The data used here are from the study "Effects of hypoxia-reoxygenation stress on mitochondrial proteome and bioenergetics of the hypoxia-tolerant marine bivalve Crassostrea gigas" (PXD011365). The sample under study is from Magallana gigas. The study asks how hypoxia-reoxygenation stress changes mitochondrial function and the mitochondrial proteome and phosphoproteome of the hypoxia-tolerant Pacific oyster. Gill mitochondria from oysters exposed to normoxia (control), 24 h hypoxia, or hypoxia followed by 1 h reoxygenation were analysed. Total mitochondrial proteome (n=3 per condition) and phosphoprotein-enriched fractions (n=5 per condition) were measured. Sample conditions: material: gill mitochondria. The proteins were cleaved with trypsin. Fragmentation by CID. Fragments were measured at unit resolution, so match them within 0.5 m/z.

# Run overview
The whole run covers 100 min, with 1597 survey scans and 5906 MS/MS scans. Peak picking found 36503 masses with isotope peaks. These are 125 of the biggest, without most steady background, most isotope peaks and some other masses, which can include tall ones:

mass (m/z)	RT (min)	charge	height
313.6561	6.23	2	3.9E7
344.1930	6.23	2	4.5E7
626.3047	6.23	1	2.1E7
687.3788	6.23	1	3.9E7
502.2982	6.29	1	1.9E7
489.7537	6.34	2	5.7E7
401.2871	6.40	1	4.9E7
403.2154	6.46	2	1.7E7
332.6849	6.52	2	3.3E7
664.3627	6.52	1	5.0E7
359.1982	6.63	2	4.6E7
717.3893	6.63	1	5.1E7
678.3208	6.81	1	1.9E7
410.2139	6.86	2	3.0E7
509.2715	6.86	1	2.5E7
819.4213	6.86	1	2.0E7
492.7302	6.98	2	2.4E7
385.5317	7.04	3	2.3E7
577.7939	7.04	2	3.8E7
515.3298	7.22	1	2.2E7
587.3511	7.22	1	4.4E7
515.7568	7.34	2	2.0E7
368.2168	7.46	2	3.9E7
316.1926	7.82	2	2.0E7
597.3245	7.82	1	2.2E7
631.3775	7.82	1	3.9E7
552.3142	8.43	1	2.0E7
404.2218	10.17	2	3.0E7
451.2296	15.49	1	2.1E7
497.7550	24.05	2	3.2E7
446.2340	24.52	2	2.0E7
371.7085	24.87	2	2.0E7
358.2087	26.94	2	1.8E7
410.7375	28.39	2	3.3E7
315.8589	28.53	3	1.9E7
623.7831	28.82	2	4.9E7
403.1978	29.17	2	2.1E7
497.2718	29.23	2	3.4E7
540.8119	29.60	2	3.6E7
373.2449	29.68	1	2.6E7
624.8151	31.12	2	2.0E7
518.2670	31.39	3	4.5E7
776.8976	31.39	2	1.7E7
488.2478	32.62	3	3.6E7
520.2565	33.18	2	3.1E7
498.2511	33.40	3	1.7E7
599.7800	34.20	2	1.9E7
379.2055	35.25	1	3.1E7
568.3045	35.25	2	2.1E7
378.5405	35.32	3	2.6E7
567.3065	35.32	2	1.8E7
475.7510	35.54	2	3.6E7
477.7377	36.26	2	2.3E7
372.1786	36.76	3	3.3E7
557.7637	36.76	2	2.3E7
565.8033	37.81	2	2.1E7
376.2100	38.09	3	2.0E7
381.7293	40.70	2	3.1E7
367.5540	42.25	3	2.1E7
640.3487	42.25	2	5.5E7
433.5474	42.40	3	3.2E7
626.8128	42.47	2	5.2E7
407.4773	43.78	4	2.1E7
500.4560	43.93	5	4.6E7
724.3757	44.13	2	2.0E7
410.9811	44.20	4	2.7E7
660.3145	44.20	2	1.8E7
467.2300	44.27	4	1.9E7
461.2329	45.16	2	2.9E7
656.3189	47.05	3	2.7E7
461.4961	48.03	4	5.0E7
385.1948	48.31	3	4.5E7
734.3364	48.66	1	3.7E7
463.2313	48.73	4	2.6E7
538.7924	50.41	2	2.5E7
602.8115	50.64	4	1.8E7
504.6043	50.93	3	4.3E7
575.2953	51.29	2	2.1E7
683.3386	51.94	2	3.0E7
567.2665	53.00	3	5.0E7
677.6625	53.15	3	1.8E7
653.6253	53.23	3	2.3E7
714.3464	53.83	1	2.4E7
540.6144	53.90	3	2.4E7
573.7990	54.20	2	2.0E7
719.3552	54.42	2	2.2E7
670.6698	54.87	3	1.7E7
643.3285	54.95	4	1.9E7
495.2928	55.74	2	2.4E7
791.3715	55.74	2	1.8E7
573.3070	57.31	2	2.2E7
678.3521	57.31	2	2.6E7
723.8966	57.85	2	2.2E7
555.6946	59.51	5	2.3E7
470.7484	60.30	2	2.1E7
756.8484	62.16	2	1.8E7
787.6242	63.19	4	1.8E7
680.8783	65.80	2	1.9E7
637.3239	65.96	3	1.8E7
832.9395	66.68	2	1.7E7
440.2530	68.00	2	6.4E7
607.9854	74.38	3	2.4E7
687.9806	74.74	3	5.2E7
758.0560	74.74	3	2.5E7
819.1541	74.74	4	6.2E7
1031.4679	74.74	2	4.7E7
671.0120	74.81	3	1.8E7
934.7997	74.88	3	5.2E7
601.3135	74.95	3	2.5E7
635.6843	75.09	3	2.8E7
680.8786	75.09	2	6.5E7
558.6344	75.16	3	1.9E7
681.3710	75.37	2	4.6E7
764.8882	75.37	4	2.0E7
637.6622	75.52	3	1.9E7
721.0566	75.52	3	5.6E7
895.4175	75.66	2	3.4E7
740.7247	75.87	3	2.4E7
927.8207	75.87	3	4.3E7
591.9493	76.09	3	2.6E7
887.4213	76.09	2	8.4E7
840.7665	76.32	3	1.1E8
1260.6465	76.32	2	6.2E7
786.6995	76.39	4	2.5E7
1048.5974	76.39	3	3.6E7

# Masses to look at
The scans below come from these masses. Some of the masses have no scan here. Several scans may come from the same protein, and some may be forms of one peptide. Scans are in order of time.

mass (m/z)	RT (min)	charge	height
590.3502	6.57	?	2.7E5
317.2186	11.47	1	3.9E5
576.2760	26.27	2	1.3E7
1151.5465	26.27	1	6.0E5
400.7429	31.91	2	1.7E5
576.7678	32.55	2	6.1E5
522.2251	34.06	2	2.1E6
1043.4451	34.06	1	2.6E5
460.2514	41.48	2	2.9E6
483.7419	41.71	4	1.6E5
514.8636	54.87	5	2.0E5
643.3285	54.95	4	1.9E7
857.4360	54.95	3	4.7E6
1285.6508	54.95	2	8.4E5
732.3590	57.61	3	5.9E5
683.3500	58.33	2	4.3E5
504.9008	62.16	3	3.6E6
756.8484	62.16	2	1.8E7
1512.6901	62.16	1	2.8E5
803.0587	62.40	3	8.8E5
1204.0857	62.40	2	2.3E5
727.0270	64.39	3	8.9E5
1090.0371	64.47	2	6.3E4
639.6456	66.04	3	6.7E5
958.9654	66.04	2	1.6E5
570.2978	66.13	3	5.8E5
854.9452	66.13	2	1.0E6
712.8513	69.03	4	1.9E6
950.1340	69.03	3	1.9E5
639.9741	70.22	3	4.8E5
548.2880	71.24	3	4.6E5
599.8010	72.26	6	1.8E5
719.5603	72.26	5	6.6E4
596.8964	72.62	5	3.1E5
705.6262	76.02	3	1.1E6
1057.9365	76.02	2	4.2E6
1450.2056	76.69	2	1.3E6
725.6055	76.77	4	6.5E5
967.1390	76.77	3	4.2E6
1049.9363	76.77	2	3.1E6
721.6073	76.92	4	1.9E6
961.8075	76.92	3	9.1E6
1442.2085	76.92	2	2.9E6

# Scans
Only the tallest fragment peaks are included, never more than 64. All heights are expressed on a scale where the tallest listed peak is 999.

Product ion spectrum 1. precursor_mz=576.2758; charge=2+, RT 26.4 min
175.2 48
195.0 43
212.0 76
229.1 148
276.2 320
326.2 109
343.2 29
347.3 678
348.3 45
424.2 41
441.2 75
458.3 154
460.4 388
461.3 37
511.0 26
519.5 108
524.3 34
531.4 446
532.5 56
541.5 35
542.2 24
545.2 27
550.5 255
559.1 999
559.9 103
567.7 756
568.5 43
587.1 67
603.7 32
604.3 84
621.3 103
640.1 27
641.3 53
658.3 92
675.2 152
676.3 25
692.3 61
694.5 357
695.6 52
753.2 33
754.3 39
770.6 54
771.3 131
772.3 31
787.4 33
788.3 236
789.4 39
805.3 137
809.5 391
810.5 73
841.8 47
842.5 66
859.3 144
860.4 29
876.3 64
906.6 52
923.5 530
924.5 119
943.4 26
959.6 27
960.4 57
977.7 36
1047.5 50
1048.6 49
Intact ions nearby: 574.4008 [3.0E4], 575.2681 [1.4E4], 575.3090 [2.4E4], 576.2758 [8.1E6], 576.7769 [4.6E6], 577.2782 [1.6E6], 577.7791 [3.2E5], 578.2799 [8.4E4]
Rank 1: NNNDYALATR
Confidence: confident
Source protein: Cytochrome c oxidase subunit 5A, mitochondrial (CGI_10015197, K1PVD7, Magallana gigas)
Labelled peaks: y(1) 175.2; b(2)-NH3 212.0; b(2) 229.1; y(2) 276.2; b(3)-NH3 326.2; b(3) 343.2; y(3) 347.3; b(4)-NH3 441.2; b(4) 458.3; y(4) 460.4; y(4) iso1 461.3; y(9)^2+ 519.5; y(5) 531.4; y(5) iso1 532.5; parent-H2O^2+ 567.7; b(5)-NH3 604.3; b(5) 621.3; b(6) 692.3; y(6) 694.5; y(6) iso1 695.6; b(7)-H2O 787.4; b(7) 805.3; y(7) 809.5; y(7) iso1 810.5; b(8)-NH3 859.3; b(8)-NH3 iso1 860.4; b(8) 876.3; y(8)-NH3 906.6; y(8) 923.5; y(8) iso1 924.5; b(9)-H2O 959.6; b(9)-NH3 960.4; b(9) 977.7

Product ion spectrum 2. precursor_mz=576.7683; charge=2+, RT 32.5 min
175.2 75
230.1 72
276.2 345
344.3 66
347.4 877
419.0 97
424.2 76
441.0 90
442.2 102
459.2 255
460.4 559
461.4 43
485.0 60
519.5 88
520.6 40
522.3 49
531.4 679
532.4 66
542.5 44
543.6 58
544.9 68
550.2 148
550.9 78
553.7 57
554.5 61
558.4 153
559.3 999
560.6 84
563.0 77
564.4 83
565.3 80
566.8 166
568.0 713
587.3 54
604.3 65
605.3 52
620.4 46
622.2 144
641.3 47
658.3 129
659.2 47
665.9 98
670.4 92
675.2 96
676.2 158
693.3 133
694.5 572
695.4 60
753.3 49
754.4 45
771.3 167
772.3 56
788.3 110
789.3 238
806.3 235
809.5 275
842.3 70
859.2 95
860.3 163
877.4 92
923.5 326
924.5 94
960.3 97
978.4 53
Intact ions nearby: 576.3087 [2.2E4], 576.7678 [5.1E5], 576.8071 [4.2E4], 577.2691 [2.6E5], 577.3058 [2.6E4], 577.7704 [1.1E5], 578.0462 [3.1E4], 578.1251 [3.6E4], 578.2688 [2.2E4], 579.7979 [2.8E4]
Relative to scan 1, the neutral mass is about 0.98 Da heavier. Recurring here: scan 1's y(2), y(3), y(4), y(5), y(6), y(7), y(8) and y(9)^2+.
Rank 1: N(deam)NNDYALATR
Confidence: fairly confident
Other possibilities: NN(deam)NDYALATR [doubtful]
The doubt is over which residue is modified.
Source protein: Cytochrome c oxidase subunit 5A, mitochondrial (CGI_10015197, K1PVD7, Magallana gigas)
Labelled peaks under the best match: y(1) 175.2; b(2) 230.1; y(2) 276.2; b(3) 344.3; y(3) 347.4; b(4)-NH3 442.2; b(4) 459.2; y(4) 460.4; y(4) iso1 461.4; y(9)^2+ 519.5; y(5) 531.4; y(5) iso1 532.4; parent-H2O^2+ 568.0; b(5)-H2O 604.3; b(5) 622.2; b(6)-NH3 676.2; b(6) 693.3; y(6) 694.5; y(6) iso1 695.4; b(7)-H2O 788.3; b(7)-NH3 789.3; b(7) 806.3; y(7) 809.5; b(8)-NH3 860.3; b(8) 877.4; y(8) 923.5; y(8) iso1 924.5; b(9) 978.4

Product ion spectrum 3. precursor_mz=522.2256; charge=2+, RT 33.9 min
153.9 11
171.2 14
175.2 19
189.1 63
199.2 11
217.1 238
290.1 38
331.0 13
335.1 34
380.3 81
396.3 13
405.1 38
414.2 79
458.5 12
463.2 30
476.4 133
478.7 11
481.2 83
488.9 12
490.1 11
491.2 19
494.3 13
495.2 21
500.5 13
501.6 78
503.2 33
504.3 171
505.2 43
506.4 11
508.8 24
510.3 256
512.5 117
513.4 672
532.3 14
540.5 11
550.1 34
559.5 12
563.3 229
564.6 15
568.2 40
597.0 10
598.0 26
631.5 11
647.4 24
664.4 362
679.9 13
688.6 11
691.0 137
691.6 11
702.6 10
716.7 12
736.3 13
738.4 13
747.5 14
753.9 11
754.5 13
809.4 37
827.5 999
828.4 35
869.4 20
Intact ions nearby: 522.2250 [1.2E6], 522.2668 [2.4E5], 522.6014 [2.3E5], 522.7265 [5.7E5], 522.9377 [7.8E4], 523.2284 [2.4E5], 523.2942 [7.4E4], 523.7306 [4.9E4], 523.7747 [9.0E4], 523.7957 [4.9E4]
Rank 1: SEYTSWDR
Confidence: confident
Source protein: C-type lectin domain-containing protein (A0A8W8NKW2, Magallana gigas)
Labelled peaks: a(2) 189.1; b(2) 217.1; y(2) 290.1; b(3) 380.3; y(6)^2+ 414.2; b(4)-H2O 463.2; y(3) 476.4; b(4) 481.2; parent-H2O^2+ 513.4; y(4) 563.3; b(5) 568.2; y(5)-NH3 647.4; y(5) 664.4; y(6)-H2O 809.4; y(6) 827.5; y(6) iso1 828.4; b(7) 869.4

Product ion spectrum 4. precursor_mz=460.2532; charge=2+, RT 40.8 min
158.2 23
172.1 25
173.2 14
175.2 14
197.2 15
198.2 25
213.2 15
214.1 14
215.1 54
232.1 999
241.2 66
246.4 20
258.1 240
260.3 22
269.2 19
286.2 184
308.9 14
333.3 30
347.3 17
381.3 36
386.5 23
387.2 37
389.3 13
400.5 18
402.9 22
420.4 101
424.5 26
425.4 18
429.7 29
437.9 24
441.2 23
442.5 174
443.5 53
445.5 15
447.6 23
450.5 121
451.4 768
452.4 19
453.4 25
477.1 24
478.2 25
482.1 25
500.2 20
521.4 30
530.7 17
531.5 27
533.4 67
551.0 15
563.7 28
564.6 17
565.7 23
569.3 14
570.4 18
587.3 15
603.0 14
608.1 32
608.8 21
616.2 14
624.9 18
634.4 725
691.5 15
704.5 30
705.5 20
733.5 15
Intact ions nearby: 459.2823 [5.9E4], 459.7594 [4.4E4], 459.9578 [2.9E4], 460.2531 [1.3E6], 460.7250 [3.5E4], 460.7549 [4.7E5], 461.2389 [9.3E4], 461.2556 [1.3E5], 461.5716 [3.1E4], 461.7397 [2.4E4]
Rank 1: WVTLSTGR
Confidence: confident
Source protein: C-type lectin domain-containing protein (A0A8W8NKW2, Magallana gigas)
Labelled peaks: y(1)-NH3 158.2; y(2) 232.1; a(2) 258.1; b(2) 286.2; y(3) 333.3; b(3) 387.2; y(4) 420.4; parent-H2O^2+ 451.4; y(5) 533.4; y(6) 634.4

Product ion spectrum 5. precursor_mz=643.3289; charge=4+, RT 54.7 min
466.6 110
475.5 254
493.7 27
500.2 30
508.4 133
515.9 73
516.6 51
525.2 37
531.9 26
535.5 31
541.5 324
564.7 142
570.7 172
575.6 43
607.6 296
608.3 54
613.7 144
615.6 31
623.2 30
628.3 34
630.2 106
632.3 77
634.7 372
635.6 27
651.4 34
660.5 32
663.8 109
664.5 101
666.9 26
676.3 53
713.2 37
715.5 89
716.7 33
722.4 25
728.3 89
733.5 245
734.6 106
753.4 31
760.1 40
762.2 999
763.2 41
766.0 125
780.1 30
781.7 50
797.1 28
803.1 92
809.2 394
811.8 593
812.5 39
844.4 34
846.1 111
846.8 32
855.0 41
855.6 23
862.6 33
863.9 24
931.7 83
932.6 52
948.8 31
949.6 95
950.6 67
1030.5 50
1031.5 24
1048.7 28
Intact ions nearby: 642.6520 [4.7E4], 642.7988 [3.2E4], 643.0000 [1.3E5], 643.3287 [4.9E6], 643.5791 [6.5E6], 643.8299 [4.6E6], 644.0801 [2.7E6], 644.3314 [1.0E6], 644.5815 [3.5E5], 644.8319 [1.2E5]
Rank 1: SETGPRPHTSLYPVVSEGTWLEK
Confidence: confident
Source protein: Cytochrome c oxidase subunit 5A, mitochondrial (CGI_10015197, K1PVD7, Magallana gigas)
Labelled peaks: b(13)^3+ or y(8)^2+ 475.5; b(14)^3+ 508.4; b(15)^3+ 541.5; b(16)^3+ 570.7; b(17)^3+ or y(11)-H2O^2+ 613.7; b(6) 628.3; b(12)^2+ 663.8; y(5) 676.3; b(20)^3+ 728.3; y(6) 733.5; y(6) iso1 734.6; b(14)^2+ 762.2; b(21)^3+ 766.0; b(22)^3+ 809.2; b(15)^2+ 811.8; b(16)-H2O^2+ or y(15)-H2O^2+ 846.1; y(8) 949.6; y(8) iso1 950.6

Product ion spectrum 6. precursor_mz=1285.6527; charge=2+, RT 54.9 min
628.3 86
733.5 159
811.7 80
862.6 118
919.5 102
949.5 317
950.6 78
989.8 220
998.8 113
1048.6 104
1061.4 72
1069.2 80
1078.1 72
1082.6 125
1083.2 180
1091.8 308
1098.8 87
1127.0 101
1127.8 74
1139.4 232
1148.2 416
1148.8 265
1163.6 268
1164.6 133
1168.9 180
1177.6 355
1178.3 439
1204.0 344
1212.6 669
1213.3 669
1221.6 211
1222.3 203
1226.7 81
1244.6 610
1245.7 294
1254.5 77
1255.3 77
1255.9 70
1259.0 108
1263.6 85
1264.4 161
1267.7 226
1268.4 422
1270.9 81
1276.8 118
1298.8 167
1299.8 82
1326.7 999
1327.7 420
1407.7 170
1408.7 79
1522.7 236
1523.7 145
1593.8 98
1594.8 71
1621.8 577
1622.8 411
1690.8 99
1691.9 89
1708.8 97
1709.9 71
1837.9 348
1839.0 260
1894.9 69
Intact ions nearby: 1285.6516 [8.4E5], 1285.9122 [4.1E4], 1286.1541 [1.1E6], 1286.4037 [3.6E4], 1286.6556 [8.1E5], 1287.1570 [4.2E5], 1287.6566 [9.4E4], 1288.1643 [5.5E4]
The same neutral mass as scan 5, at another charge and at about the same time. Shared peaks include scan 5's b(6), y(6) and y(8).
Rank 1: SETGPRPHTSLYPVVSEGTWLEK
Confidence: confident
Source protein: Cytochrome c oxidase subunit 5A, mitochondrial (CGI_10015197, K1PVD7, Magallana gigas)
Labelled peaks: b(6) 628.3; y(6) 733.5; y(7) or b(8) 862.6; b(17)^2+ 919.5; y(8) 949.5; y(8) iso1 950.6; y(9) 1048.6; b(20)^2+ 1091.8; y(19)^2+ 1098.8; b(21)^2+ 1148.2; b(11) 1163.6; b(11) iso1 1164.6; y(21)^2+ 1177.6; b(22)^2+ 1212.6; y(11)-H2O 1226.7; y(11) 1244.6; y(11) iso1 1245.7; parent-H2O^2+ 1276.8; b(12) 1326.7; b(12) iso1 1327.7; y(12) 1407.7; y(12) iso1 1408.7; b(14) 1522.7; b(14) iso1 1523.7; a(15) 1593.8; b(15) 1621.8; b(15) iso1 1622.8; b(16)-H2O or y(15)-H2O 1690.8; y(15) or b(16) 1708.8; b(17) 1837.9; b(17) iso1 1839.0; b(18) 1894.9

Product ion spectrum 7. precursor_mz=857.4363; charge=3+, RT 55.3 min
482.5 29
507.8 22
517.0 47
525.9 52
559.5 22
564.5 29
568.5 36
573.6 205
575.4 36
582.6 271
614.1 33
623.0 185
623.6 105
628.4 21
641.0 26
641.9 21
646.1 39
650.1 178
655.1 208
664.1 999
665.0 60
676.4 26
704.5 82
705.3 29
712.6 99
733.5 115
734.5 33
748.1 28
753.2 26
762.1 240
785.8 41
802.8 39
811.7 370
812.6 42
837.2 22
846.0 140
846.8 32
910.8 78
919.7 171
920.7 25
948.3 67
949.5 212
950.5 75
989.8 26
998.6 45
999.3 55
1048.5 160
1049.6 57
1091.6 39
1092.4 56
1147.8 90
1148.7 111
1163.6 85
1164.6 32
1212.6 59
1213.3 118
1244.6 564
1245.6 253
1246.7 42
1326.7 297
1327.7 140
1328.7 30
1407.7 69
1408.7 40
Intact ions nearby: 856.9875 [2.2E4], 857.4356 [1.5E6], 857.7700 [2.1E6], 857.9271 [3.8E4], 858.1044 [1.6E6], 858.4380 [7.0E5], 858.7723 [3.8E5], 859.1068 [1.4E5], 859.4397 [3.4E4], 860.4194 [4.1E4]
Same neutral mass as scan 5, at another charge. Recurring here: that scan's b(6), b(12)^2+, b(14)^2+, b(15)^2+, y(5), y(6) and y(8).
Rank 1: SETGPRPHTSLYPVVSEGTWLEK
Confidence: confident
Source protein: Cytochrome c oxidase subunit 5A, mitochondrial (CGI_10015197, K1PVD7, Magallana gigas)
Labelled peaks: y(4) 575.4; b(11)^2+ 582.6; y(11)^2+ 623.0; b(6) 628.4; b(12)-H2O^2+ 655.1; b(12)^2+ 664.1; y(5) 676.4; y(12)^2+ 704.5; b(13)^2+ 712.6; y(6) 733.5; y(6) iso1 734.5; b(14)^2+ 762.1; b(15)^2+ 811.7; b(16)-H2O^2+ or y(15)-H2O^2+ 846.0; b(17)^2+ 919.7; y(8) 949.5; y(8) iso1 950.5; b(19)^2+ 998.6; y(9) 1048.5; y(9) iso1 1049.6; b(20)^2+ 1091.6; b(11) 1163.6; b(11) iso1 1164.6; b(22)^2+ 1212.6; y(11) 1244.6; y(11) iso1 1245.6; b(12) 1326.7; b(12) iso1 1327.7; y(12) 1407.7; y(12) iso1 1408.7

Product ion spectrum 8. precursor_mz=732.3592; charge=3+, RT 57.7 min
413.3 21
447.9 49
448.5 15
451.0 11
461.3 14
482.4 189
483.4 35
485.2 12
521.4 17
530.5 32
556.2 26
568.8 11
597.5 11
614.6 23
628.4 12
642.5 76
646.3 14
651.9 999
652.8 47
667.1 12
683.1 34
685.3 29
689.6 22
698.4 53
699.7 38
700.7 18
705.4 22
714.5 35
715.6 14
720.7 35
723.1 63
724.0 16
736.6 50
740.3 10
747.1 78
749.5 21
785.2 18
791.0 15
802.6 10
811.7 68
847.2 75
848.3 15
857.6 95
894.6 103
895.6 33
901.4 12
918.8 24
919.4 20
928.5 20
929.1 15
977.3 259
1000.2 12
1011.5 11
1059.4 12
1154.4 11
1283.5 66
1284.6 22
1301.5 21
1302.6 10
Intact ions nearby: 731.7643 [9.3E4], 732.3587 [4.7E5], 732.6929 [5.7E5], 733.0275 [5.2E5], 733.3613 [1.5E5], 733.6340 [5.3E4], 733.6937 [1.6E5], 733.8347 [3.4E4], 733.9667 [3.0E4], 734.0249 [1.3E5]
Rank 1: ELPYAEQHWM(ox)PVTDPPLR
Confidence: confident
Source protein: Uncharacterized protein (CGI_10002394, K1R6I4, Magallana gigas)
Labelled peaks: y(8)^2+ 447.9; y(4) 482.4; y(4) iso1 483.4; y(10)^2+ 614.6; b(10)-H2O^2+ 642.5; y(11)^2+ 683.1; b(6)-H2O 685.3; y(17)^3+ 689.6; y(6) 698.4; y(12)^2+ 747.1; b(12)^2+ 749.5; y(13)^2+ 811.7; y(14)^2+ 847.2; b(14)^2+ 857.6; y(8) 894.6; y(8) iso1 895.6; y(15)^2+ 928.5; y(16)^2+ 977.3; b(10)-H2O 1283.5; b(10) 1301.5; b(10) iso1 1302.6

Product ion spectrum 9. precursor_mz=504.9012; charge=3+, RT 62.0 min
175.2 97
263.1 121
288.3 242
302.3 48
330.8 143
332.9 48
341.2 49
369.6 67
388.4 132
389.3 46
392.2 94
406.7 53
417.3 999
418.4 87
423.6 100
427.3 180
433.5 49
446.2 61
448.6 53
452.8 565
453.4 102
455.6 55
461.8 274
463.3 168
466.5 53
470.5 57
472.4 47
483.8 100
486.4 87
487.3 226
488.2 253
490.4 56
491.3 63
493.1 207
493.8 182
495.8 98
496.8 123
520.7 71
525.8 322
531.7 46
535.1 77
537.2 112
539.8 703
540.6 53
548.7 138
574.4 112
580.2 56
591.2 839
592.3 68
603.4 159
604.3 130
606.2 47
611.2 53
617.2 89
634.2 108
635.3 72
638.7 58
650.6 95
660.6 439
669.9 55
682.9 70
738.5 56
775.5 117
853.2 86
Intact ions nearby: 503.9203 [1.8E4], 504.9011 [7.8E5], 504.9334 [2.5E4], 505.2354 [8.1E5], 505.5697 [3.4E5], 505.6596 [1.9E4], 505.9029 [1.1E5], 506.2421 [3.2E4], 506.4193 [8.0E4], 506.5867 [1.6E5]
Rank 1: NNYAQFDGWELR
Confidence: confident
Source protein: Cytochrome c oxidase subunit 5A, mitochondrial (CGI_10015197, K1PVD7, Magallana gigas)
Labelled peaks: y(1) 175.2; y(2) 288.3; y(4)^2+ 302.3; y(5)^2+ 330.8; y(6)^2+ 388.4; b(3) 392.2; y(3) 417.3; y(3) iso1 418.4; b(7)^2+ 427.3; y(7)-H2O^2+ 452.8; y(7)^2+ 461.8; b(4) 463.3; y(8)^2+ 525.8; b(9)-H2O^2+ 539.8; b(9)^2+ 548.7; b(5)-NH3 574.4; y(4) 603.4; y(5) 660.6; b(11)^2+ 669.9; b(6) 738.5; y(6) 775.5

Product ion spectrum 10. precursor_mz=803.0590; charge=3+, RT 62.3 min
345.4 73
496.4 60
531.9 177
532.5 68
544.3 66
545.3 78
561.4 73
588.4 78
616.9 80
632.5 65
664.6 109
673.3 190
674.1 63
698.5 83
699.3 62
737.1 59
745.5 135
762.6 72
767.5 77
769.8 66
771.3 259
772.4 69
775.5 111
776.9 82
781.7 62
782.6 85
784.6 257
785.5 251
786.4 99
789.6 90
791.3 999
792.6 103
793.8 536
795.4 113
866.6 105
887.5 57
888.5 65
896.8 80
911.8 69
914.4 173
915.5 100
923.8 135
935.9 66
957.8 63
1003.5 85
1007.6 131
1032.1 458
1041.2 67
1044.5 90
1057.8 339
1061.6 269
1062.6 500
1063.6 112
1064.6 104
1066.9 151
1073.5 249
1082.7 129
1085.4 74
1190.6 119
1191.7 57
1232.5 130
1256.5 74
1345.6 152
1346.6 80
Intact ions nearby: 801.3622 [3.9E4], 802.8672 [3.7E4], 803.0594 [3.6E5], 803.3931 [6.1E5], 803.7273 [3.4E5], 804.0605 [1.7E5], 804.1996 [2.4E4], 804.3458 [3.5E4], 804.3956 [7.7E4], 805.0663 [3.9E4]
Rank 1: FQPQNWGTGSELPVAYADTTPK
Confidence: fairly confident
Source protein: Uncharacterized protein (CGI_10002394, K1R6I4, Magallana gigas)
Labelled peaks: y(10)^2+ 531.9; y(5)-NH3 544.3; y(5) 561.4; y(11)^2+ 588.4; b(11)^2+ 616.9; y(6) 632.5; b(12)-H2O^2+ 664.6; b(12)^2+ 673.3; b(14)-H2O^2+ 762.6; b(14)^2+ 771.3; y(15)^2+ 775.5; y(7) 795.4; y(8) 866.6; b(17)^2+ 923.8; b(19)^2+ 1032.1; y(10)-H2O 1044.5; y(20)-H2O^2+ 1057.8; y(10) 1062.6; y(10) iso1 1063.6; y(20)^2+ 1066.9; b(20)-H2O^2+ 1073.5; b(20)^2+ 1082.7; b(11) 1232.5; b(12) 1345.6; b(12) iso1 1346.6

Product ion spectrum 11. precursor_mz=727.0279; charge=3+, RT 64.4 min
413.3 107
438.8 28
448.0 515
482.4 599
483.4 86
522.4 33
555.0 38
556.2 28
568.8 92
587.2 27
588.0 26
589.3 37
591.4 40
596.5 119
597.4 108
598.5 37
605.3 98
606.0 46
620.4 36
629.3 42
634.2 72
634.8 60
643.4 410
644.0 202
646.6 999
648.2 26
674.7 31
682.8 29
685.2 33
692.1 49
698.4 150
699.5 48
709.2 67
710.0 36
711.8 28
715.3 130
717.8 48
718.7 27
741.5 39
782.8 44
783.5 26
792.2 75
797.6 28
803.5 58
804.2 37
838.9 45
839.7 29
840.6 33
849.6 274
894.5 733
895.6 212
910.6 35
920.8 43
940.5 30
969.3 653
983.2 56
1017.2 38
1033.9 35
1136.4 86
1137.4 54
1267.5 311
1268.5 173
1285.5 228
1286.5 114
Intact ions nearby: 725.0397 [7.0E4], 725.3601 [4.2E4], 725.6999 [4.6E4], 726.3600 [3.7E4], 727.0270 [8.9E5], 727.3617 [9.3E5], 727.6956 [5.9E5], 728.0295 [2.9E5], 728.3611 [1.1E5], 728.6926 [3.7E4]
Against scan 8, this peptide measures about 15.99 Da lighter. Shared peaks include that scan's y(4), y(6), y(8) and y(8)^2+. Moved by the same mass, divided by the ion's charge: scan 8's b(10) to 1285.5, b(12)^2+ to 741.5, b(14)^2+ to 849.6, y(14)^2+ to 838.9, y(16)^2+ to 969.3.
Rank 1: ELPYAEQHWMPVTDPPLR
Confidence: confident
Source protein: Uncharacterized protein (CGI_10002394, K1R6I4, Magallana gigas)
Labelled peaks: y(8)^2+ 448.0; y(4) 482.4; y(4) iso1 483.4; b(9)-H2O^2+ 568.8; b(10)^2+ 643.4; y(16)^3+ 646.6; b(11)^2+ 692.1; y(6) 698.4; y(6) iso1 699.5; b(12)^2+ 741.5; y(7) 797.6; y(14)^2+ 838.9; b(14)^2+ 849.6; y(8) 894.5; y(8) iso1 895.6; y(16)^2+ 969.3; b(9)-H2O 1136.4; b(9)-H2O iso1 1137.4; b(10) 1285.5; b(10) iso1 1286.5

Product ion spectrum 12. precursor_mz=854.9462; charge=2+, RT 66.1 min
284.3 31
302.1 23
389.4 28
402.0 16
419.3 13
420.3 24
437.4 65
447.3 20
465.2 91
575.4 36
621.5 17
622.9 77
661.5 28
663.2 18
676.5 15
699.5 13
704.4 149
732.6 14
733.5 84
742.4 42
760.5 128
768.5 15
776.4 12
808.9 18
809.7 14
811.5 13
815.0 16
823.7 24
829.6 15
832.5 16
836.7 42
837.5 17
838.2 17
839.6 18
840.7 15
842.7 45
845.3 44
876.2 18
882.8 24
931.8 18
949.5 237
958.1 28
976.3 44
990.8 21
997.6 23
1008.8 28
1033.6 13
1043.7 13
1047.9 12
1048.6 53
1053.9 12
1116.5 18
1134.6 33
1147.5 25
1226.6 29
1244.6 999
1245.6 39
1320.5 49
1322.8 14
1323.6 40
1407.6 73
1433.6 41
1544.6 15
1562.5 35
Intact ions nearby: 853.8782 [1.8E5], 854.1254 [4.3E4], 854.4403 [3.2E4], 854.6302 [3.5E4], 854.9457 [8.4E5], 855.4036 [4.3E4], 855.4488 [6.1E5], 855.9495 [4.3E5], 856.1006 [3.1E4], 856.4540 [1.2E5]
Against scan 7, the neutral mass is about 861.41 Da lighter. Shared peaks include scan 7's y(4), y(6), y(8), y(9), y(11), y(11)^2+, y(12) and y(12)^2+. Shifted by that mass: scan 7's b(11) to 302.1 (b(3) here), b(12) to 465.2 (b(4) here).
Rank 1: TSLYPVVSEGTWLEK
Confidence: confident
Source protein: Cytochrome c oxidase subunit 5A, mitochondrial (CGI_10015197, K1PVD7, Magallana gigas)
Labelled peaks: b(3)-H2O 284.3; b(3) 302.1; y(3) 389.4; a(4) 437.4; b(4) 465.2; y(4) 575.4; y(11)^2+ 622.9; b(6) 661.5; y(12)^2+ 704.4; y(6) 733.5; b(7)-H2O 742.4; b(7) 760.5; y(7)-NH3 845.3; y(8) 949.5; b(9) 976.3; y(9) 1048.6; b(11) 1134.6; y(10) 1147.5; y(11)-H2O 1226.6; y(11) 1244.6; y(11) iso1 1245.6; b(12) 1320.5; y(12) 1407.6; b(13) 1433.6; b(14) 1562.5

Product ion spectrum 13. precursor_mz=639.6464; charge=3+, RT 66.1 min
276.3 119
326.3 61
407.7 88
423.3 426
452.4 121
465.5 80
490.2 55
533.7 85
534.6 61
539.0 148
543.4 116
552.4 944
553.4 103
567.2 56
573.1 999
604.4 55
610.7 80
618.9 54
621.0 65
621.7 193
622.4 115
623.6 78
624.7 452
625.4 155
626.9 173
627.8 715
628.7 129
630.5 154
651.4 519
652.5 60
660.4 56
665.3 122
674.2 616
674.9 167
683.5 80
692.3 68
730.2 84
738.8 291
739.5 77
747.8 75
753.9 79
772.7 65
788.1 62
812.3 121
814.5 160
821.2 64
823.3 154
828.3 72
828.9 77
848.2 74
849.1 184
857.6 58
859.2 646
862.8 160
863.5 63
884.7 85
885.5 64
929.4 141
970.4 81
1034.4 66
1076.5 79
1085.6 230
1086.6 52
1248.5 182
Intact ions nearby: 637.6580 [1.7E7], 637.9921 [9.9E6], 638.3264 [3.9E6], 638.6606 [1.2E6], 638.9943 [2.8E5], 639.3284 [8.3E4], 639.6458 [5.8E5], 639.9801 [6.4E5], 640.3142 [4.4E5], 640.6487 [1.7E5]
Rank 1: EAPLKNGMFDYVEFTR
Confidence: confident
Source protein: EF-hand domain-containing protein (A0A8W8IPT9, Magallana gigas)
Labelled peaks: y(2) 276.3; y(5)^2+ 326.3; y(6)^2+ 407.7; y(3) 423.3; y(7)^2+ 465.5; y(8)^2+ 539.0; b(10)-H2O^2+ 543.4; y(4) 552.4; y(4) iso1 553.4; y(14)^3+ 573.1; y(9)^2+ 604.4; y(5) 651.4; y(5) iso1 652.5; b(12)^2+ 683.5; b(13)-H2O^2+ 738.8; y(12)^2+ 753.9; y(6) 814.5; y(14)^2+ 859.2; y(7) 929.4; y(8) 1076.5; b(10)-H2O 1085.6

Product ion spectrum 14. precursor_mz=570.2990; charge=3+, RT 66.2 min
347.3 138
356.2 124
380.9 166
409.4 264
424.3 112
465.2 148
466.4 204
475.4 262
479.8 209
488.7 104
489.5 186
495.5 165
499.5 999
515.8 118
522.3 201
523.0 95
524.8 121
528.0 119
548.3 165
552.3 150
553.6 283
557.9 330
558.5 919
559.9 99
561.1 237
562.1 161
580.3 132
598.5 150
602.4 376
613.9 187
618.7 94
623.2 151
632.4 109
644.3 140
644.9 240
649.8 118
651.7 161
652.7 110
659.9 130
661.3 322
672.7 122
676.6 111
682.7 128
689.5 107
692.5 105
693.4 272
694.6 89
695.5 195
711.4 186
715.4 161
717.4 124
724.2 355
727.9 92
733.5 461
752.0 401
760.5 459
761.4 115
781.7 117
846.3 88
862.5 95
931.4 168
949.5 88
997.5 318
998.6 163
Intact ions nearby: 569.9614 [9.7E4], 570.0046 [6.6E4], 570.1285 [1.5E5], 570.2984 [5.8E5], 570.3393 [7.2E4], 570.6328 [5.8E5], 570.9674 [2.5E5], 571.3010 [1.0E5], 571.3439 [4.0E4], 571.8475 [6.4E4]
Same neutral mass as scan 12, at another charge and at about the same time. Recurring here: that scan's b(4), b(7), y(6) and y(8).
Rank 1: TSLYPVVSEGTWLEK
Confidence: confident
Source protein: Cytochrome c oxidase subunit 5A, mitochondrial (CGI_10015197, K1PVD7, Magallana gigas)
Labelled peaks: b(7)^2+ 380.9; b(8)^2+ 424.3; b(4) 465.2; y(8)^2+ 475.4; b(9)^2+ 488.7; y(9)^2+ 524.8; b(6) or b(12)^2+ 661.3; b(13)^2+ 717.4; y(6) 733.5; b(7) 760.5; b(7) iso1 761.4; y(7) 862.5; y(8) 949.5

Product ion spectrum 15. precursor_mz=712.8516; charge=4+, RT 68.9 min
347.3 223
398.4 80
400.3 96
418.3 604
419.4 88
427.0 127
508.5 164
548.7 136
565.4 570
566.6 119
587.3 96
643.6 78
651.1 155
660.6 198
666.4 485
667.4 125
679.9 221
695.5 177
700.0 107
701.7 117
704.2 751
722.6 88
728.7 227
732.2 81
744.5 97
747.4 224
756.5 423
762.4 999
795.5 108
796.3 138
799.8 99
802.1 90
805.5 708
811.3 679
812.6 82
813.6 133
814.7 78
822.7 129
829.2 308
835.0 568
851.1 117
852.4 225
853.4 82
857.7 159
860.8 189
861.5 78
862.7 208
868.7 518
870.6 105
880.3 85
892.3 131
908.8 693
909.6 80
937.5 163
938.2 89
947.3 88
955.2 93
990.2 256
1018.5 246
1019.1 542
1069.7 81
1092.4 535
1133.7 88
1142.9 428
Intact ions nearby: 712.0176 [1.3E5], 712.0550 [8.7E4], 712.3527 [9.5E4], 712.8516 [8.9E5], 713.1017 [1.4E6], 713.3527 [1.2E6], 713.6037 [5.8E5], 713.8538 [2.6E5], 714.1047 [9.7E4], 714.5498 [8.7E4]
Rank 1: LFKDDQPLDDNKTLGDYGFTFATAR
Confidence: confident
Source protein: Elongin-B (A0A8W8KCG1, Magallana gigas)
Labelled peaks: y(3) 347.3; y(7)-H2O^2+ 398.4; y(4)-H2O 400.3; y(4) 418.3; y(4) iso1 419.4; y(5) 565.4; y(5) iso1 566.6; y(6) 666.4; y(6) iso1 667.4; b(6) 747.4; b(20)^3+ 762.4; y(7)-H2O 795.5; b(21)^3+ 811.3; y(7) or b(14)-H2O^2+ 813.6; b(14)^2+ or y(15)-H2O^2+ 822.7; b(22)^3+ 835.0; b(15)^2+ 851.1; b(23)^3+ 868.7; y(8) 870.6; b(16)^2+ 908.8; b(17)^2+ 990.2; b(18)^2+ 1018.5; b(19)^2+ 1092.4; b(20)-H2O^2+ 1133.7; b(20)^2+ 1142.9

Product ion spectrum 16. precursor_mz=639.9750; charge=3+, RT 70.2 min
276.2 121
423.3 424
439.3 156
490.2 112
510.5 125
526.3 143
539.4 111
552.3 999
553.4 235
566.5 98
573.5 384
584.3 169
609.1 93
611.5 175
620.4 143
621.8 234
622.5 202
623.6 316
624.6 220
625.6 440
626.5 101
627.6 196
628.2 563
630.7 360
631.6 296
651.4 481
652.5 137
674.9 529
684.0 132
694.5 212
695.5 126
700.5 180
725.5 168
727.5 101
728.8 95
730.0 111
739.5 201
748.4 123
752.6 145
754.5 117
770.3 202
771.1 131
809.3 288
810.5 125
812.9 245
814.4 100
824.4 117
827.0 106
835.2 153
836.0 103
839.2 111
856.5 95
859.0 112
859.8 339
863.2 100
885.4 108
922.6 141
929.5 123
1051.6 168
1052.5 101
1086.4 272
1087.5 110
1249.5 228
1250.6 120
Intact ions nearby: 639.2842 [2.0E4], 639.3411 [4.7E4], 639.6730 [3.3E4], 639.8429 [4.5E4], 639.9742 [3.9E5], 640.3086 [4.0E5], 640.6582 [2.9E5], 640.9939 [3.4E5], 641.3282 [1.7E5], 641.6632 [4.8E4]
Compared with scan 13, the neutral mass is about 0.99 Da heavier. The peaks in common include scan 13's b(12)^2+, y(2), y(3), y(4), y(5), y(6), y(7) and y(14)^3+.
Rank 1: EAPLKN(deam)GMFDYVEFTR
Confidence: fairly confident
Source protein: EF-hand domain-containing protein (A0A8W8IPT9, Magallana gigas)
Labelled peaks: y(2) 276.2; y(3) 423.3; b(5) 539.4; y(4) 552.3; y(4) iso1 553.4; y(14)^3+ 573.5; b(11)-H2O^2+ 625.6; y(5) 651.4; y(5) iso1 652.5; b(12)-H2O^2+ 674.9; b(12)^2+ 684.0; b(13)-H2O^2+ 739.5; b(13)^2+ 748.4; y(12)^2+ 754.5; y(6) 814.4; y(14)^2+ 859.8; y(7) 929.5

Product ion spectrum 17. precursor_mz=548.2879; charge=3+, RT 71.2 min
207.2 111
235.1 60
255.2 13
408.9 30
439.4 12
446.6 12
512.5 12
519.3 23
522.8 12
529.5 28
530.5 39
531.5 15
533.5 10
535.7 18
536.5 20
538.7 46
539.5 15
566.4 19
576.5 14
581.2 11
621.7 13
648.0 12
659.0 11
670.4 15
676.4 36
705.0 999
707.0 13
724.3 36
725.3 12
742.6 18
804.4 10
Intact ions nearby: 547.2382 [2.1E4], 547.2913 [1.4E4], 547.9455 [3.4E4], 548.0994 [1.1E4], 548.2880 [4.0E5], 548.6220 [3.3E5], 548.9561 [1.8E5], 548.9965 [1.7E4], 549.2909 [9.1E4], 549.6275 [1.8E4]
Rank 1: SFGGYVTDIKEWIK
Confidence: fairly confident
Source protein: Heme-binding protein 2 (A0A8W8MFS7, Magallana gigas)
Labelled peaks: a(2) 207.2; b(2) 235.1; y(6)^2+ 408.9; y(13)^3+ 519.3; y(11)^2+ 676.4; y(12)^2+ 705.0

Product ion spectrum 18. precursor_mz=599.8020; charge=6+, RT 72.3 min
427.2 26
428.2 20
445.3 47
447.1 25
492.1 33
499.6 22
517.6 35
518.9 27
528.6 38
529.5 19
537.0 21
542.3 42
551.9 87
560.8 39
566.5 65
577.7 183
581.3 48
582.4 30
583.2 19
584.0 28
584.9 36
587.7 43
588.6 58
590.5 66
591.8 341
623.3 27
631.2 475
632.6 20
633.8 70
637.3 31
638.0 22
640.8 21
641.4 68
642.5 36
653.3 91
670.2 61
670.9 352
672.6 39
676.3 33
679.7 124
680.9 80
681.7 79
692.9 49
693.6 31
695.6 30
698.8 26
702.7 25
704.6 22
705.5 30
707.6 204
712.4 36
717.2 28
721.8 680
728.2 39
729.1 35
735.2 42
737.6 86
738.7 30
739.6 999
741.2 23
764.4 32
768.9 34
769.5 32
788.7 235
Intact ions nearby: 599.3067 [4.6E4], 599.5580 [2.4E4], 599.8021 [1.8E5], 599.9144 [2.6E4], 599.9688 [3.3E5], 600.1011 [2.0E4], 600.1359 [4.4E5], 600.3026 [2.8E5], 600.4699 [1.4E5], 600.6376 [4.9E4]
Rank 1: SNNEPVAGFFTHIGEQNVVHHLWGYKDLQTR
Confidence: fairly confident
Source protein: NIPSNAP domain-containing protein (A0A8W8KDJ3, Magallana gigas)
Labelled peaks: b(4) 445.3; b(5) 542.3; b(6) 641.4; b(6) iso1 642.5; b(7) 712.4

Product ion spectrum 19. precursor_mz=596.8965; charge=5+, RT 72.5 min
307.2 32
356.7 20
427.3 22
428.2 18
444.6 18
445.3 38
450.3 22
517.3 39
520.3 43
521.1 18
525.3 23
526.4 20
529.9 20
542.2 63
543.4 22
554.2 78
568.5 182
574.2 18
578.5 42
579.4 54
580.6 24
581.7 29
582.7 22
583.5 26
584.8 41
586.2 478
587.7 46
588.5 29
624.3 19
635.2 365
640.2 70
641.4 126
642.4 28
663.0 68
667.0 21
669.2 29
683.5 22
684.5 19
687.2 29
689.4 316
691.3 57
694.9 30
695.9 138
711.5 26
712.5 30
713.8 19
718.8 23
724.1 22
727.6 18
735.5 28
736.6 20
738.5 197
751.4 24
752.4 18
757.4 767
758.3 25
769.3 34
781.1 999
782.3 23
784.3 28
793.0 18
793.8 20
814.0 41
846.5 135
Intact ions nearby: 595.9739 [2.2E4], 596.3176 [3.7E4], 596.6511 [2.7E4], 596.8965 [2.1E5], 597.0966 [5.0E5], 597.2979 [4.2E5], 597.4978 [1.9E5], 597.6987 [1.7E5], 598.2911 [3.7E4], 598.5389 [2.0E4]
Compared with scan 18, the neutral mass is about 613.32 Da lighter. Shared peaks include that scan's b(4), b(5), b(6) and b(7).
Rank 1: SNNEPVAGFFTHIGEQNVVHHLWGYK
Confidence: fairly confident
Source protein: NIPSNAP domain-containing protein (A0A8W8KDJ3, Magallana gigas)
Labelled peaks: b(4) 445.3; b(5) 542.2; b(5) iso1 543.4; b(6) 641.4; b(6) iso1 642.4; y(17)^3+ 689.4; b(7) 712.5; y(18)^3+ 738.5; y(19)^3+ 757.4; b(8) 769.3; y(20)^3+ 781.1; y(22)^3+ 846.5

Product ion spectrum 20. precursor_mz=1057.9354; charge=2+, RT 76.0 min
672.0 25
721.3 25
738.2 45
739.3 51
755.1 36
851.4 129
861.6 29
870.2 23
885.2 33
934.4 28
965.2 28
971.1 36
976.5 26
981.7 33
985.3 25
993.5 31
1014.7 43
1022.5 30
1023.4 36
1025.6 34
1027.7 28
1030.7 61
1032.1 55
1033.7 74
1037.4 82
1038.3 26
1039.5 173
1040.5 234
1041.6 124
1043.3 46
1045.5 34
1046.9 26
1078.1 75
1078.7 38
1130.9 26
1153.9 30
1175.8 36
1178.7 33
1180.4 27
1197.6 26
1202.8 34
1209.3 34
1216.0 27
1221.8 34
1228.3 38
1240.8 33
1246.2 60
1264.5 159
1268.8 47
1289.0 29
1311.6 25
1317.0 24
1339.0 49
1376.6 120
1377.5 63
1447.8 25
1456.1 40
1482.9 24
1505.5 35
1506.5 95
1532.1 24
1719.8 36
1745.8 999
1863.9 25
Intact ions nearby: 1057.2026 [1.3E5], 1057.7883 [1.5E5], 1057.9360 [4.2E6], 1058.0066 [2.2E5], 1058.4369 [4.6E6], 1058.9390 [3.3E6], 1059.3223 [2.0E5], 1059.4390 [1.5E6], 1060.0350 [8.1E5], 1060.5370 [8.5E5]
Rank 1: EMGYEEPELWLENVDDM(ox)
Confidence: confident
Source protein: Cytochrome c oxidase subunit 5A, mitochondrial (CGI_10015197, K1PVD7, Magallana gigas)
Labelled peaks: y(6) 738.2; b(6) 739.3; y(7) 851.4; b(8) 965.2; y(8) 1037.4; y(8) iso1 1038.3; b(10) 1264.5; y(11) 1376.6; b(12) 1506.5; b(14) 1719.8

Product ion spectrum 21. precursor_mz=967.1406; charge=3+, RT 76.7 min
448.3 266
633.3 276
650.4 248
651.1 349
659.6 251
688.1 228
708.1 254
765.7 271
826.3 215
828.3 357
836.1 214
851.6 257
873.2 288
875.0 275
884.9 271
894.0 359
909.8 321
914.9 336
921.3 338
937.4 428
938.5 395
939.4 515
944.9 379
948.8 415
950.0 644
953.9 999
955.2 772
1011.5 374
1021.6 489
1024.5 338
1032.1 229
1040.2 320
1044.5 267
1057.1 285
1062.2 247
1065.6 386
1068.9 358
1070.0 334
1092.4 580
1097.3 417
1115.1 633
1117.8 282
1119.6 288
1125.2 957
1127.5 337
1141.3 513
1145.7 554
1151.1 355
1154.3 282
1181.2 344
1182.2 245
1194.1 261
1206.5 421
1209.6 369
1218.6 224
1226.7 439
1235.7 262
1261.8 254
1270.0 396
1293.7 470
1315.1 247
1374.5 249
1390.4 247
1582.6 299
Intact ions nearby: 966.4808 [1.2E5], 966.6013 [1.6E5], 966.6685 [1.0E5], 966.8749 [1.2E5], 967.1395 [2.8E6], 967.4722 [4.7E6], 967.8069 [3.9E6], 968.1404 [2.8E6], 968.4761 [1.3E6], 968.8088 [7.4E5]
Rank 1: M(ox)SETWPYIMQEIGPTMQELGISTLK
Confidence: fairly confident
Source protein: Cytochrome c oxidase subunit 5A, mitochondrial (CGI_10015197, K1PVD7, Magallana gigas)
Labelled peaks: y(4) 448.3; b(5)-H2O 633.3; y(12)-H2O^2+ 650.4; b(5) 651.1; y(12)^2+ 659.6; y(13)^2+ 688.1; y(16)^2+ 873.2; b(17)-H2O^2+ 1011.5; b(8) 1024.5; y(10) 1119.6; y(20)^2+ 1125.2; b(19)^2+ 1141.3; b(21)^2+ 1226.7; b(22)^2+ 1270.0; y(13) 1374.5; b(13) 1582.6

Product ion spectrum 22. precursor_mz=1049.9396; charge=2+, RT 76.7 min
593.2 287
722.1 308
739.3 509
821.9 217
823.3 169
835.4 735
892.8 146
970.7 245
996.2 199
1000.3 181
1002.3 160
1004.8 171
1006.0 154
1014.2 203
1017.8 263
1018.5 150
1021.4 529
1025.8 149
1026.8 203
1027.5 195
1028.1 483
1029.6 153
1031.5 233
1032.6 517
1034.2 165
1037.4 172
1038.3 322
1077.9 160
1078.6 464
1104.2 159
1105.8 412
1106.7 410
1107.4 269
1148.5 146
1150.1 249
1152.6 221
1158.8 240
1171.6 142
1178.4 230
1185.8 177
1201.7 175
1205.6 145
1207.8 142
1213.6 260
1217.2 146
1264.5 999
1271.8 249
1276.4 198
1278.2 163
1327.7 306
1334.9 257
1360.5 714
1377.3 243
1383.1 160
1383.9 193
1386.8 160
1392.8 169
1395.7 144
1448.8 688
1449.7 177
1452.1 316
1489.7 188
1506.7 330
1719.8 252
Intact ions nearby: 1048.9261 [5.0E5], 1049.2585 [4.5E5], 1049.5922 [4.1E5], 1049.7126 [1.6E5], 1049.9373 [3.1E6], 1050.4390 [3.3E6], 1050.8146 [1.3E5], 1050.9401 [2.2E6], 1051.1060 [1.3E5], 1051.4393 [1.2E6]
Compared with scan 20, the neutral mass is about 15.99 Da lighter. Shared peaks include scan 20's b(6), b(10), b(12) and b(14). Moved by the same mass: that scan's y(6) to 722.1, y(7) to 835.4, y(8) to 1021.4, y(11) to 1360.5.
Rank 1: EMGYEEPELWLENVDDM
Confidence: fairly confident
Source protein: Cytochrome c oxidase subunit 5A, mitochondrial (CGI_10015197, K1PVD7, Magallana gigas)
Labelled peaks: y(5) 593.2; y(6) 722.1; b(6) 739.3; y(7) 835.4; y(8) 1021.4; b(9) 1078.6; b(10) 1264.5; y(11) 1360.5; y(12) 1489.7; b(12) 1506.7; b(14) 1719.8

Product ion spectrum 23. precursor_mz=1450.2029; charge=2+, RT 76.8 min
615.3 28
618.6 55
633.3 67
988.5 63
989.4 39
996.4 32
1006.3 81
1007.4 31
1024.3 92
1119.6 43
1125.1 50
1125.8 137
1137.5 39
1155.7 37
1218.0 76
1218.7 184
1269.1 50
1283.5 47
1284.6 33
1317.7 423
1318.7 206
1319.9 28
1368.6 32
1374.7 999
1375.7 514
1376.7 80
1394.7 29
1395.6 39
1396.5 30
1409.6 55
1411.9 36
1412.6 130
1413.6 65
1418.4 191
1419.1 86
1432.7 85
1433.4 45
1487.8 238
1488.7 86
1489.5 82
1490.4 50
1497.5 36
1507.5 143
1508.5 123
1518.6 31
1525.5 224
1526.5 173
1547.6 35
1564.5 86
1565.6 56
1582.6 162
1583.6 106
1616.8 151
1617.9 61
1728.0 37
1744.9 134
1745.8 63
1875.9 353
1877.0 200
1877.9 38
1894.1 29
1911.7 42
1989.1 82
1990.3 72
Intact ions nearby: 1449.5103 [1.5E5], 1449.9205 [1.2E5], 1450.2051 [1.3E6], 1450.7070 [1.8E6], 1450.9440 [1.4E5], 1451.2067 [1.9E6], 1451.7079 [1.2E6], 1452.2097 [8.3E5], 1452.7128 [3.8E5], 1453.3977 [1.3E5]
Same neutral mass as scan 21, in a different charge state and at about the same time. The peaks in common include that scan's b(8), b(13), y(10), y(13) and y(20)^2+.
Rank 1: M(ox)SETWPYIMQEIGPTMQELGISTLK
Confidence: confident
Source protein: Cytochrome c oxidase subunit 5A, mitochondrial (CGI_10015197, K1PVD7, Magallana gigas)
Labelled peaks: b(5)-H2O 633.3; y(9) 988.5; y(9) iso1 989.4; a(8) 996.4; b(8)-H2O 1006.3; b(8) 1024.3; y(10) 1119.6; y(20)^2+ 1125.1; b(9)-H2O 1137.5; b(10) 1283.5; b(10) iso1 1284.6; y(12) 1317.7; y(12) iso1 1318.7; y(13) 1374.7; y(13) iso1 1375.7; b(11)-H2O 1394.7; b(11)-NH3 1395.6; b(11)-NH3 iso1 1396.5; b(11) 1412.6; b(11) iso1 1413.6; y(14) 1487.8; y(14) iso1 1488.7; a(12) 1497.5; b(12)-H2O 1507.5; b(12)-H2O iso1 1508.5; b(12) 1525.5; b(12) iso1 1526.5; b(13)-H2O 1564.5; b(13) 1582.6; b(13) iso1 1583.6; y(15) 1616.8; y(15) iso1 1617.9; y(16)-NH3 1728.0; y(16) 1744.9; y(16) iso1 1745.8; y(17) 1875.9; y(17) iso1 1877.0; b(16) 1911.7; y(18) 1989.1; y(18) iso1 1990.3

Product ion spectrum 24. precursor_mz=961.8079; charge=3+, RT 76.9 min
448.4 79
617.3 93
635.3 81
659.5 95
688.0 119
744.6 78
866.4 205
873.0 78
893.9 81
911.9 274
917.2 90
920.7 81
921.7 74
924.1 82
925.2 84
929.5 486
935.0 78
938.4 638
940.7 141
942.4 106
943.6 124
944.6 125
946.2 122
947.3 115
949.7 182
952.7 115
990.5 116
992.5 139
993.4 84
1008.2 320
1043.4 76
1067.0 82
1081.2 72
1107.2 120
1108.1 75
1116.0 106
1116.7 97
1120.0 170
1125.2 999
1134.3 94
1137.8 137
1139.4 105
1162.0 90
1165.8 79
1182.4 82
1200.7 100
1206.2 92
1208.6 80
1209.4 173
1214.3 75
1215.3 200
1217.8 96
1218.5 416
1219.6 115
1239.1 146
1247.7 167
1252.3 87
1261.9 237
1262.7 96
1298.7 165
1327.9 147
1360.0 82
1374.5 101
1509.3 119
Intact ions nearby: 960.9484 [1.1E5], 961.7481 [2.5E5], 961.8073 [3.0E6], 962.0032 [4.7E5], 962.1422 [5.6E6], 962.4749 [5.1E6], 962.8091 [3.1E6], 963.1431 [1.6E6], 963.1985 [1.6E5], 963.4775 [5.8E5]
Against scan 23, this peptide measures about 15.99 Da lighter. The peaks in common include scan 23's y(13) and y(20)^2+. Shifted by that mass: that scan's b(8) to 1008.2, b(12) to 1509.3.
Rank 1: MSETWPYIMQEIGPTMQELGISTLK
Confidence: fairly confident
Source protein: Cytochrome c oxidase subunit 5A, mitochondrial (CGI_10015197, K1PVD7, Magallana gigas)
Labelled peaks: y(12)^2+ 659.5; y(13)^2+ 688.0; y(14)^2+ 744.6; y(16)^2+ 873.0; y(17)-H2O^2+ 929.5; y(17)^2+ 938.4; b(8) 1008.2; y(20)^2+ 1125.2; b(9) 1139.4; b(20)^2+ 1162.0; b(21)^2+ or y(21)^2+ 1218.5; b(22)^2+ 1261.9; b(24)-H2O^2+ 1360.0; y(13) 1374.5; b(12) 1509.3

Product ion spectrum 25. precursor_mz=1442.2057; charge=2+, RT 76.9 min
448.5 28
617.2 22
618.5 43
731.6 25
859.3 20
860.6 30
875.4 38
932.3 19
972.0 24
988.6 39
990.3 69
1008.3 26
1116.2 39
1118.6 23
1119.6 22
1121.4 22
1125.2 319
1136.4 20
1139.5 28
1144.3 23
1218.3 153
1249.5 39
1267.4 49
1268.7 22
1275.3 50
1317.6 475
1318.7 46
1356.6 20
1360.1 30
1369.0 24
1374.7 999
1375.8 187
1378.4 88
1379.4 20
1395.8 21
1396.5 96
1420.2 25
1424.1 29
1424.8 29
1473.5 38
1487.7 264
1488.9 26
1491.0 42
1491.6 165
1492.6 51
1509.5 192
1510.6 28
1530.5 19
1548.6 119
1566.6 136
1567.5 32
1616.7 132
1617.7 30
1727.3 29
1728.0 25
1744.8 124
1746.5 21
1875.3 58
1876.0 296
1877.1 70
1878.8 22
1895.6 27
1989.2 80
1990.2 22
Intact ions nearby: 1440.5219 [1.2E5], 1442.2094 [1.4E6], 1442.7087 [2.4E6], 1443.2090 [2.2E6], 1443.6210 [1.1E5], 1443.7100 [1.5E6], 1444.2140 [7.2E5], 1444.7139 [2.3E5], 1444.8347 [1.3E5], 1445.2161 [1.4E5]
The same neutral mass as scan 24, at another charge and at about the same time. Recurring here: scan 24's b(8), b(9), b(12), y(13) and y(20)^2+.
Rank 1: MSETWPYIMQEIGPTMQELGISTLK
Confidence: confident
Source protein: Cytochrome c oxidase subunit 5A, mitochondrial (CGI_10015197, K1PVD7, Magallana gigas)
Labelled peaks: b(5)-H2O 617.2; y(6) 618.5; y(7) 731.6; y(8) 860.6; y(9) 988.6; b(8)-H2O 990.3; b(8) 1008.3; b(9)-H2O 1121.4; y(20)^2+ 1125.2; b(9) 1139.5; y(21)^2+ 1218.3; b(10)-H2O 1249.5; b(10) 1267.4; y(22)^2+ 1268.7; y(12) 1317.6; y(12) iso1 1318.7; y(13)-H2O 1356.6; y(13) 1374.7; y(13) iso1 1375.8; b(11)-H2O 1378.4; b(11) 1396.5; y(14) 1487.7; y(14) iso1 1488.9; b(12)-H2O 1491.6; b(12) 1509.5; b(12) iso1 1510.6; b(13)-H2O 1548.6; b(13) 1566.6; b(13) iso1 1567.5; y(15) 1616.7; y(15) iso1 1617.7; y(16) 1744.8; y(17) 1876.0; y(17) iso1 1877.1; b(16)-NH3 1878.8; b(16) 1895.6; y(18) 1989.2; y(18) iso1 1990.2

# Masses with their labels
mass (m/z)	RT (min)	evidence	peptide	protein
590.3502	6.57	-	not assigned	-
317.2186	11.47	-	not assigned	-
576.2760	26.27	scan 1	NNNDYALATR	Cytochrome c oxidase subunit 5A, mitochondrial (K1PVD7)
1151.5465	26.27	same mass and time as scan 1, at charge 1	NNNDYALATR	Cytochrome c oxidase subunit 5A, mitochondrial (K1PVD7)
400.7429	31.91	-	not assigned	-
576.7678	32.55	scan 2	N(deam)NNDYALATR (site uncertain)	Cytochrome c oxidase subunit 5A, mitochondrial (K1PVD7)
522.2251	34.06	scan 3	SEYTSWDR	C-type lectin domain-containing protein (A0A8W8NKW2)
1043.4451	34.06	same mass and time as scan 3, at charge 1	SEYTSWDR	C-type lectin domain-containing protein (A0A8W8NKW2)
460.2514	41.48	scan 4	WVTLSTGR	C-type lectin domain-containing protein (A0A8W8NKW2)
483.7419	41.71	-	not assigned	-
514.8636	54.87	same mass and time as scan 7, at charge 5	SETGPRPHTSLYPVVSEGTWLEK	Cytochrome c oxidase subunit 5A, mitochondrial (K1PVD7)
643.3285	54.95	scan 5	SETGPRPHTSLYPVVSEGTWLEK	Cytochrome c oxidase subunit 5A, mitochondrial (K1PVD7)
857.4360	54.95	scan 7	SETGPRPHTSLYPVVSEGTWLEK	Cytochrome c oxidase subunit 5A, mitochondrial (K1PVD7)
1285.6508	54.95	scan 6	SETGPRPHTSLYPVVSEGTWLEK	Cytochrome c oxidase subunit 5A, mitochondrial (K1PVD7)
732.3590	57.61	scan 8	ELPYAEQHWM(ox)PVTDPPLR	Uncharacterized protein (K1R6I4)
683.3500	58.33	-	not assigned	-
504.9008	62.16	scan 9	NNYAQFDGWELR	Cytochrome c oxidase subunit 5A, mitochondrial (K1PVD7)
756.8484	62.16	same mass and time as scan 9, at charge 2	NNYAQFDGWELR	Cytochrome c oxidase subunit 5A, mitochondrial (K1PVD7)
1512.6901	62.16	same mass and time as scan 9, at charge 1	NNYAQFDGWELR	Cytochrome c oxidase subunit 5A, mitochondrial (K1PVD7)
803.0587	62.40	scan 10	FQPQNWGTGSELPVAYADTTPK	Uncharacterized protein (K1R6I4)
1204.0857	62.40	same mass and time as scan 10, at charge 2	FQPQNWGTGSELPVAYADTTPK	Uncharacterized protein (K1R6I4)
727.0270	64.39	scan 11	ELPYAEQHWMPVTDPPLR	Uncharacterized protein (K1R6I4)
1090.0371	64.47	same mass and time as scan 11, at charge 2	ELPYAEQHWMPVTDPPLR	Uncharacterized protein (K1R6I4)
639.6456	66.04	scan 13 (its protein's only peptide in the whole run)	EAPLKNGMFDYVEFTR	EF-hand domain-containing protein (A0A8W8IPT9) (rests on one peptide)
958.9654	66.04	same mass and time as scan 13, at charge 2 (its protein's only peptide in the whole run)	EAPLKNGMFDYVEFTR	EF-hand domain-containing protein (A0A8W8IPT9) (rests on one peptide)
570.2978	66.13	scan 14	TSLYPVVSEGTWLEK	Cytochrome c oxidase subunit 5A, mitochondrial (K1PVD7)
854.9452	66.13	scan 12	TSLYPVVSEGTWLEK	Cytochrome c oxidase subunit 5A, mitochondrial (K1PVD7)
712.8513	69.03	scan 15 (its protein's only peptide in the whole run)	LFKDDQPLDDNKTLGDYGFTFATAR	Elongin-B (A0A8W8KCG1) (rests on one peptide)
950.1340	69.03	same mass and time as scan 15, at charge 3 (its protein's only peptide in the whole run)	LFKDDQPLDDNKTLGDYGFTFATAR	Elongin-B (A0A8W8KCG1) (rests on one peptide)
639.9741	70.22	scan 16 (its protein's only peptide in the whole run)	EAPLKN(deam)GMFDYVEFTR	EF-hand domain-containing protein (A0A8W8IPT9) (rests on one peptide)
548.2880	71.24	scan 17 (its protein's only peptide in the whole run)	SFGGYVTDIKEWIK	Heme-binding protein 2 (A0A8W8MFS7) (rests on one peptide)
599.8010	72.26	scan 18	SNNEPVAGFFTHIGEQNVVHHLWGYKDLQTR	NIPSNAP domain-containing protein (A0A8W8KDJ3)
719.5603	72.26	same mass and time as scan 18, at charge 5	SNNEPVAGFFTHIGEQNVVHHLWGYKDLQTR	NIPSNAP domain-containing protein (A0A8W8KDJ3)
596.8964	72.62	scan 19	SNNEPVAGFFTHIGEQNVVHHLWGYK	NIPSNAP domain-containing protein (A0A8W8KDJ3)
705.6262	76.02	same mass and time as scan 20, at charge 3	EMGYEEPELWLENVDDM(ox)	Cytochrome c oxidase subunit 5A, mitochondrial (K1PVD7)
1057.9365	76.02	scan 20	EMGYEEPELWLENVDDM(ox)	Cytochrome c oxidase subunit 5A, mitochondrial (K1PVD7)
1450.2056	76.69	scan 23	M(ox)SETWPYIMQEIGPTMQELGISTLK	Cytochrome c oxidase subunit 5A, mitochondrial (K1PVD7)
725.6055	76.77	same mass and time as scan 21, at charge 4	M(ox)SETWPYIMQEIGPTMQELGISTLK	Cytochrome c oxidase subunit 5A, mitochondrial (K1PVD7)
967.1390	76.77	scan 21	M(ox)SETWPYIMQEIGPTMQELGISTLK	Cytochrome c oxidase subunit 5A, mitochondrial (K1PVD7)
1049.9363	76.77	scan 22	EMGYEEPELWLENVDDM	Cytochrome c oxidase subunit 5A, mitochondrial (K1PVD7)
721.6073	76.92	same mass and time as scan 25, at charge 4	MSETWPYIMQEIGPTMQELGISTLK	Cytochrome c oxidase subunit 5A, mitochondrial (K1PVD7)
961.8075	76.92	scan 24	MSETWPYIMQEIGPTMQELGISTLK	Cytochrome c oxidase subunit 5A, mitochondrial (K1PVD7)
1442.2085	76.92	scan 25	MSETWPYIMQEIGPTMQELGISTLK	Cytochrome c oxidase subunit 5A, mitochondrial (K1PVD7)

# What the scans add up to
- Scans 1, 2, 5, 6, 7, 9, 12, 14, 20, 21, 22, 23, 24 and 25: 6 peptides of Cytochrome c oxidase subunit 5A, mitochondrial (CGI_10015197, K1PVD7, Magallana gigas). These scans cover residues 37-71, 98-107 and 120-161 of its 161 residues.
- Scans 3 and 4: 2 peptides of C-type lectin domain-containing protein (A0A8W8NKW2, Magallana gigas). These scans cover residues 176-191 of its 235 residues.
- Scans 8, 10 and 11: 2 peptides of Uncharacterized protein (CGI_10002394, K1R6I4, Magallana gigas). These scans cover residues 63-80 and 118-139 of its 165 residues.
- Scans 18 and 19: 2 peptides of NIPSNAP domain-containing protein (A0A8W8KDJ3, Magallana gigas). These scans cover residues 226-256 of its 297 residues.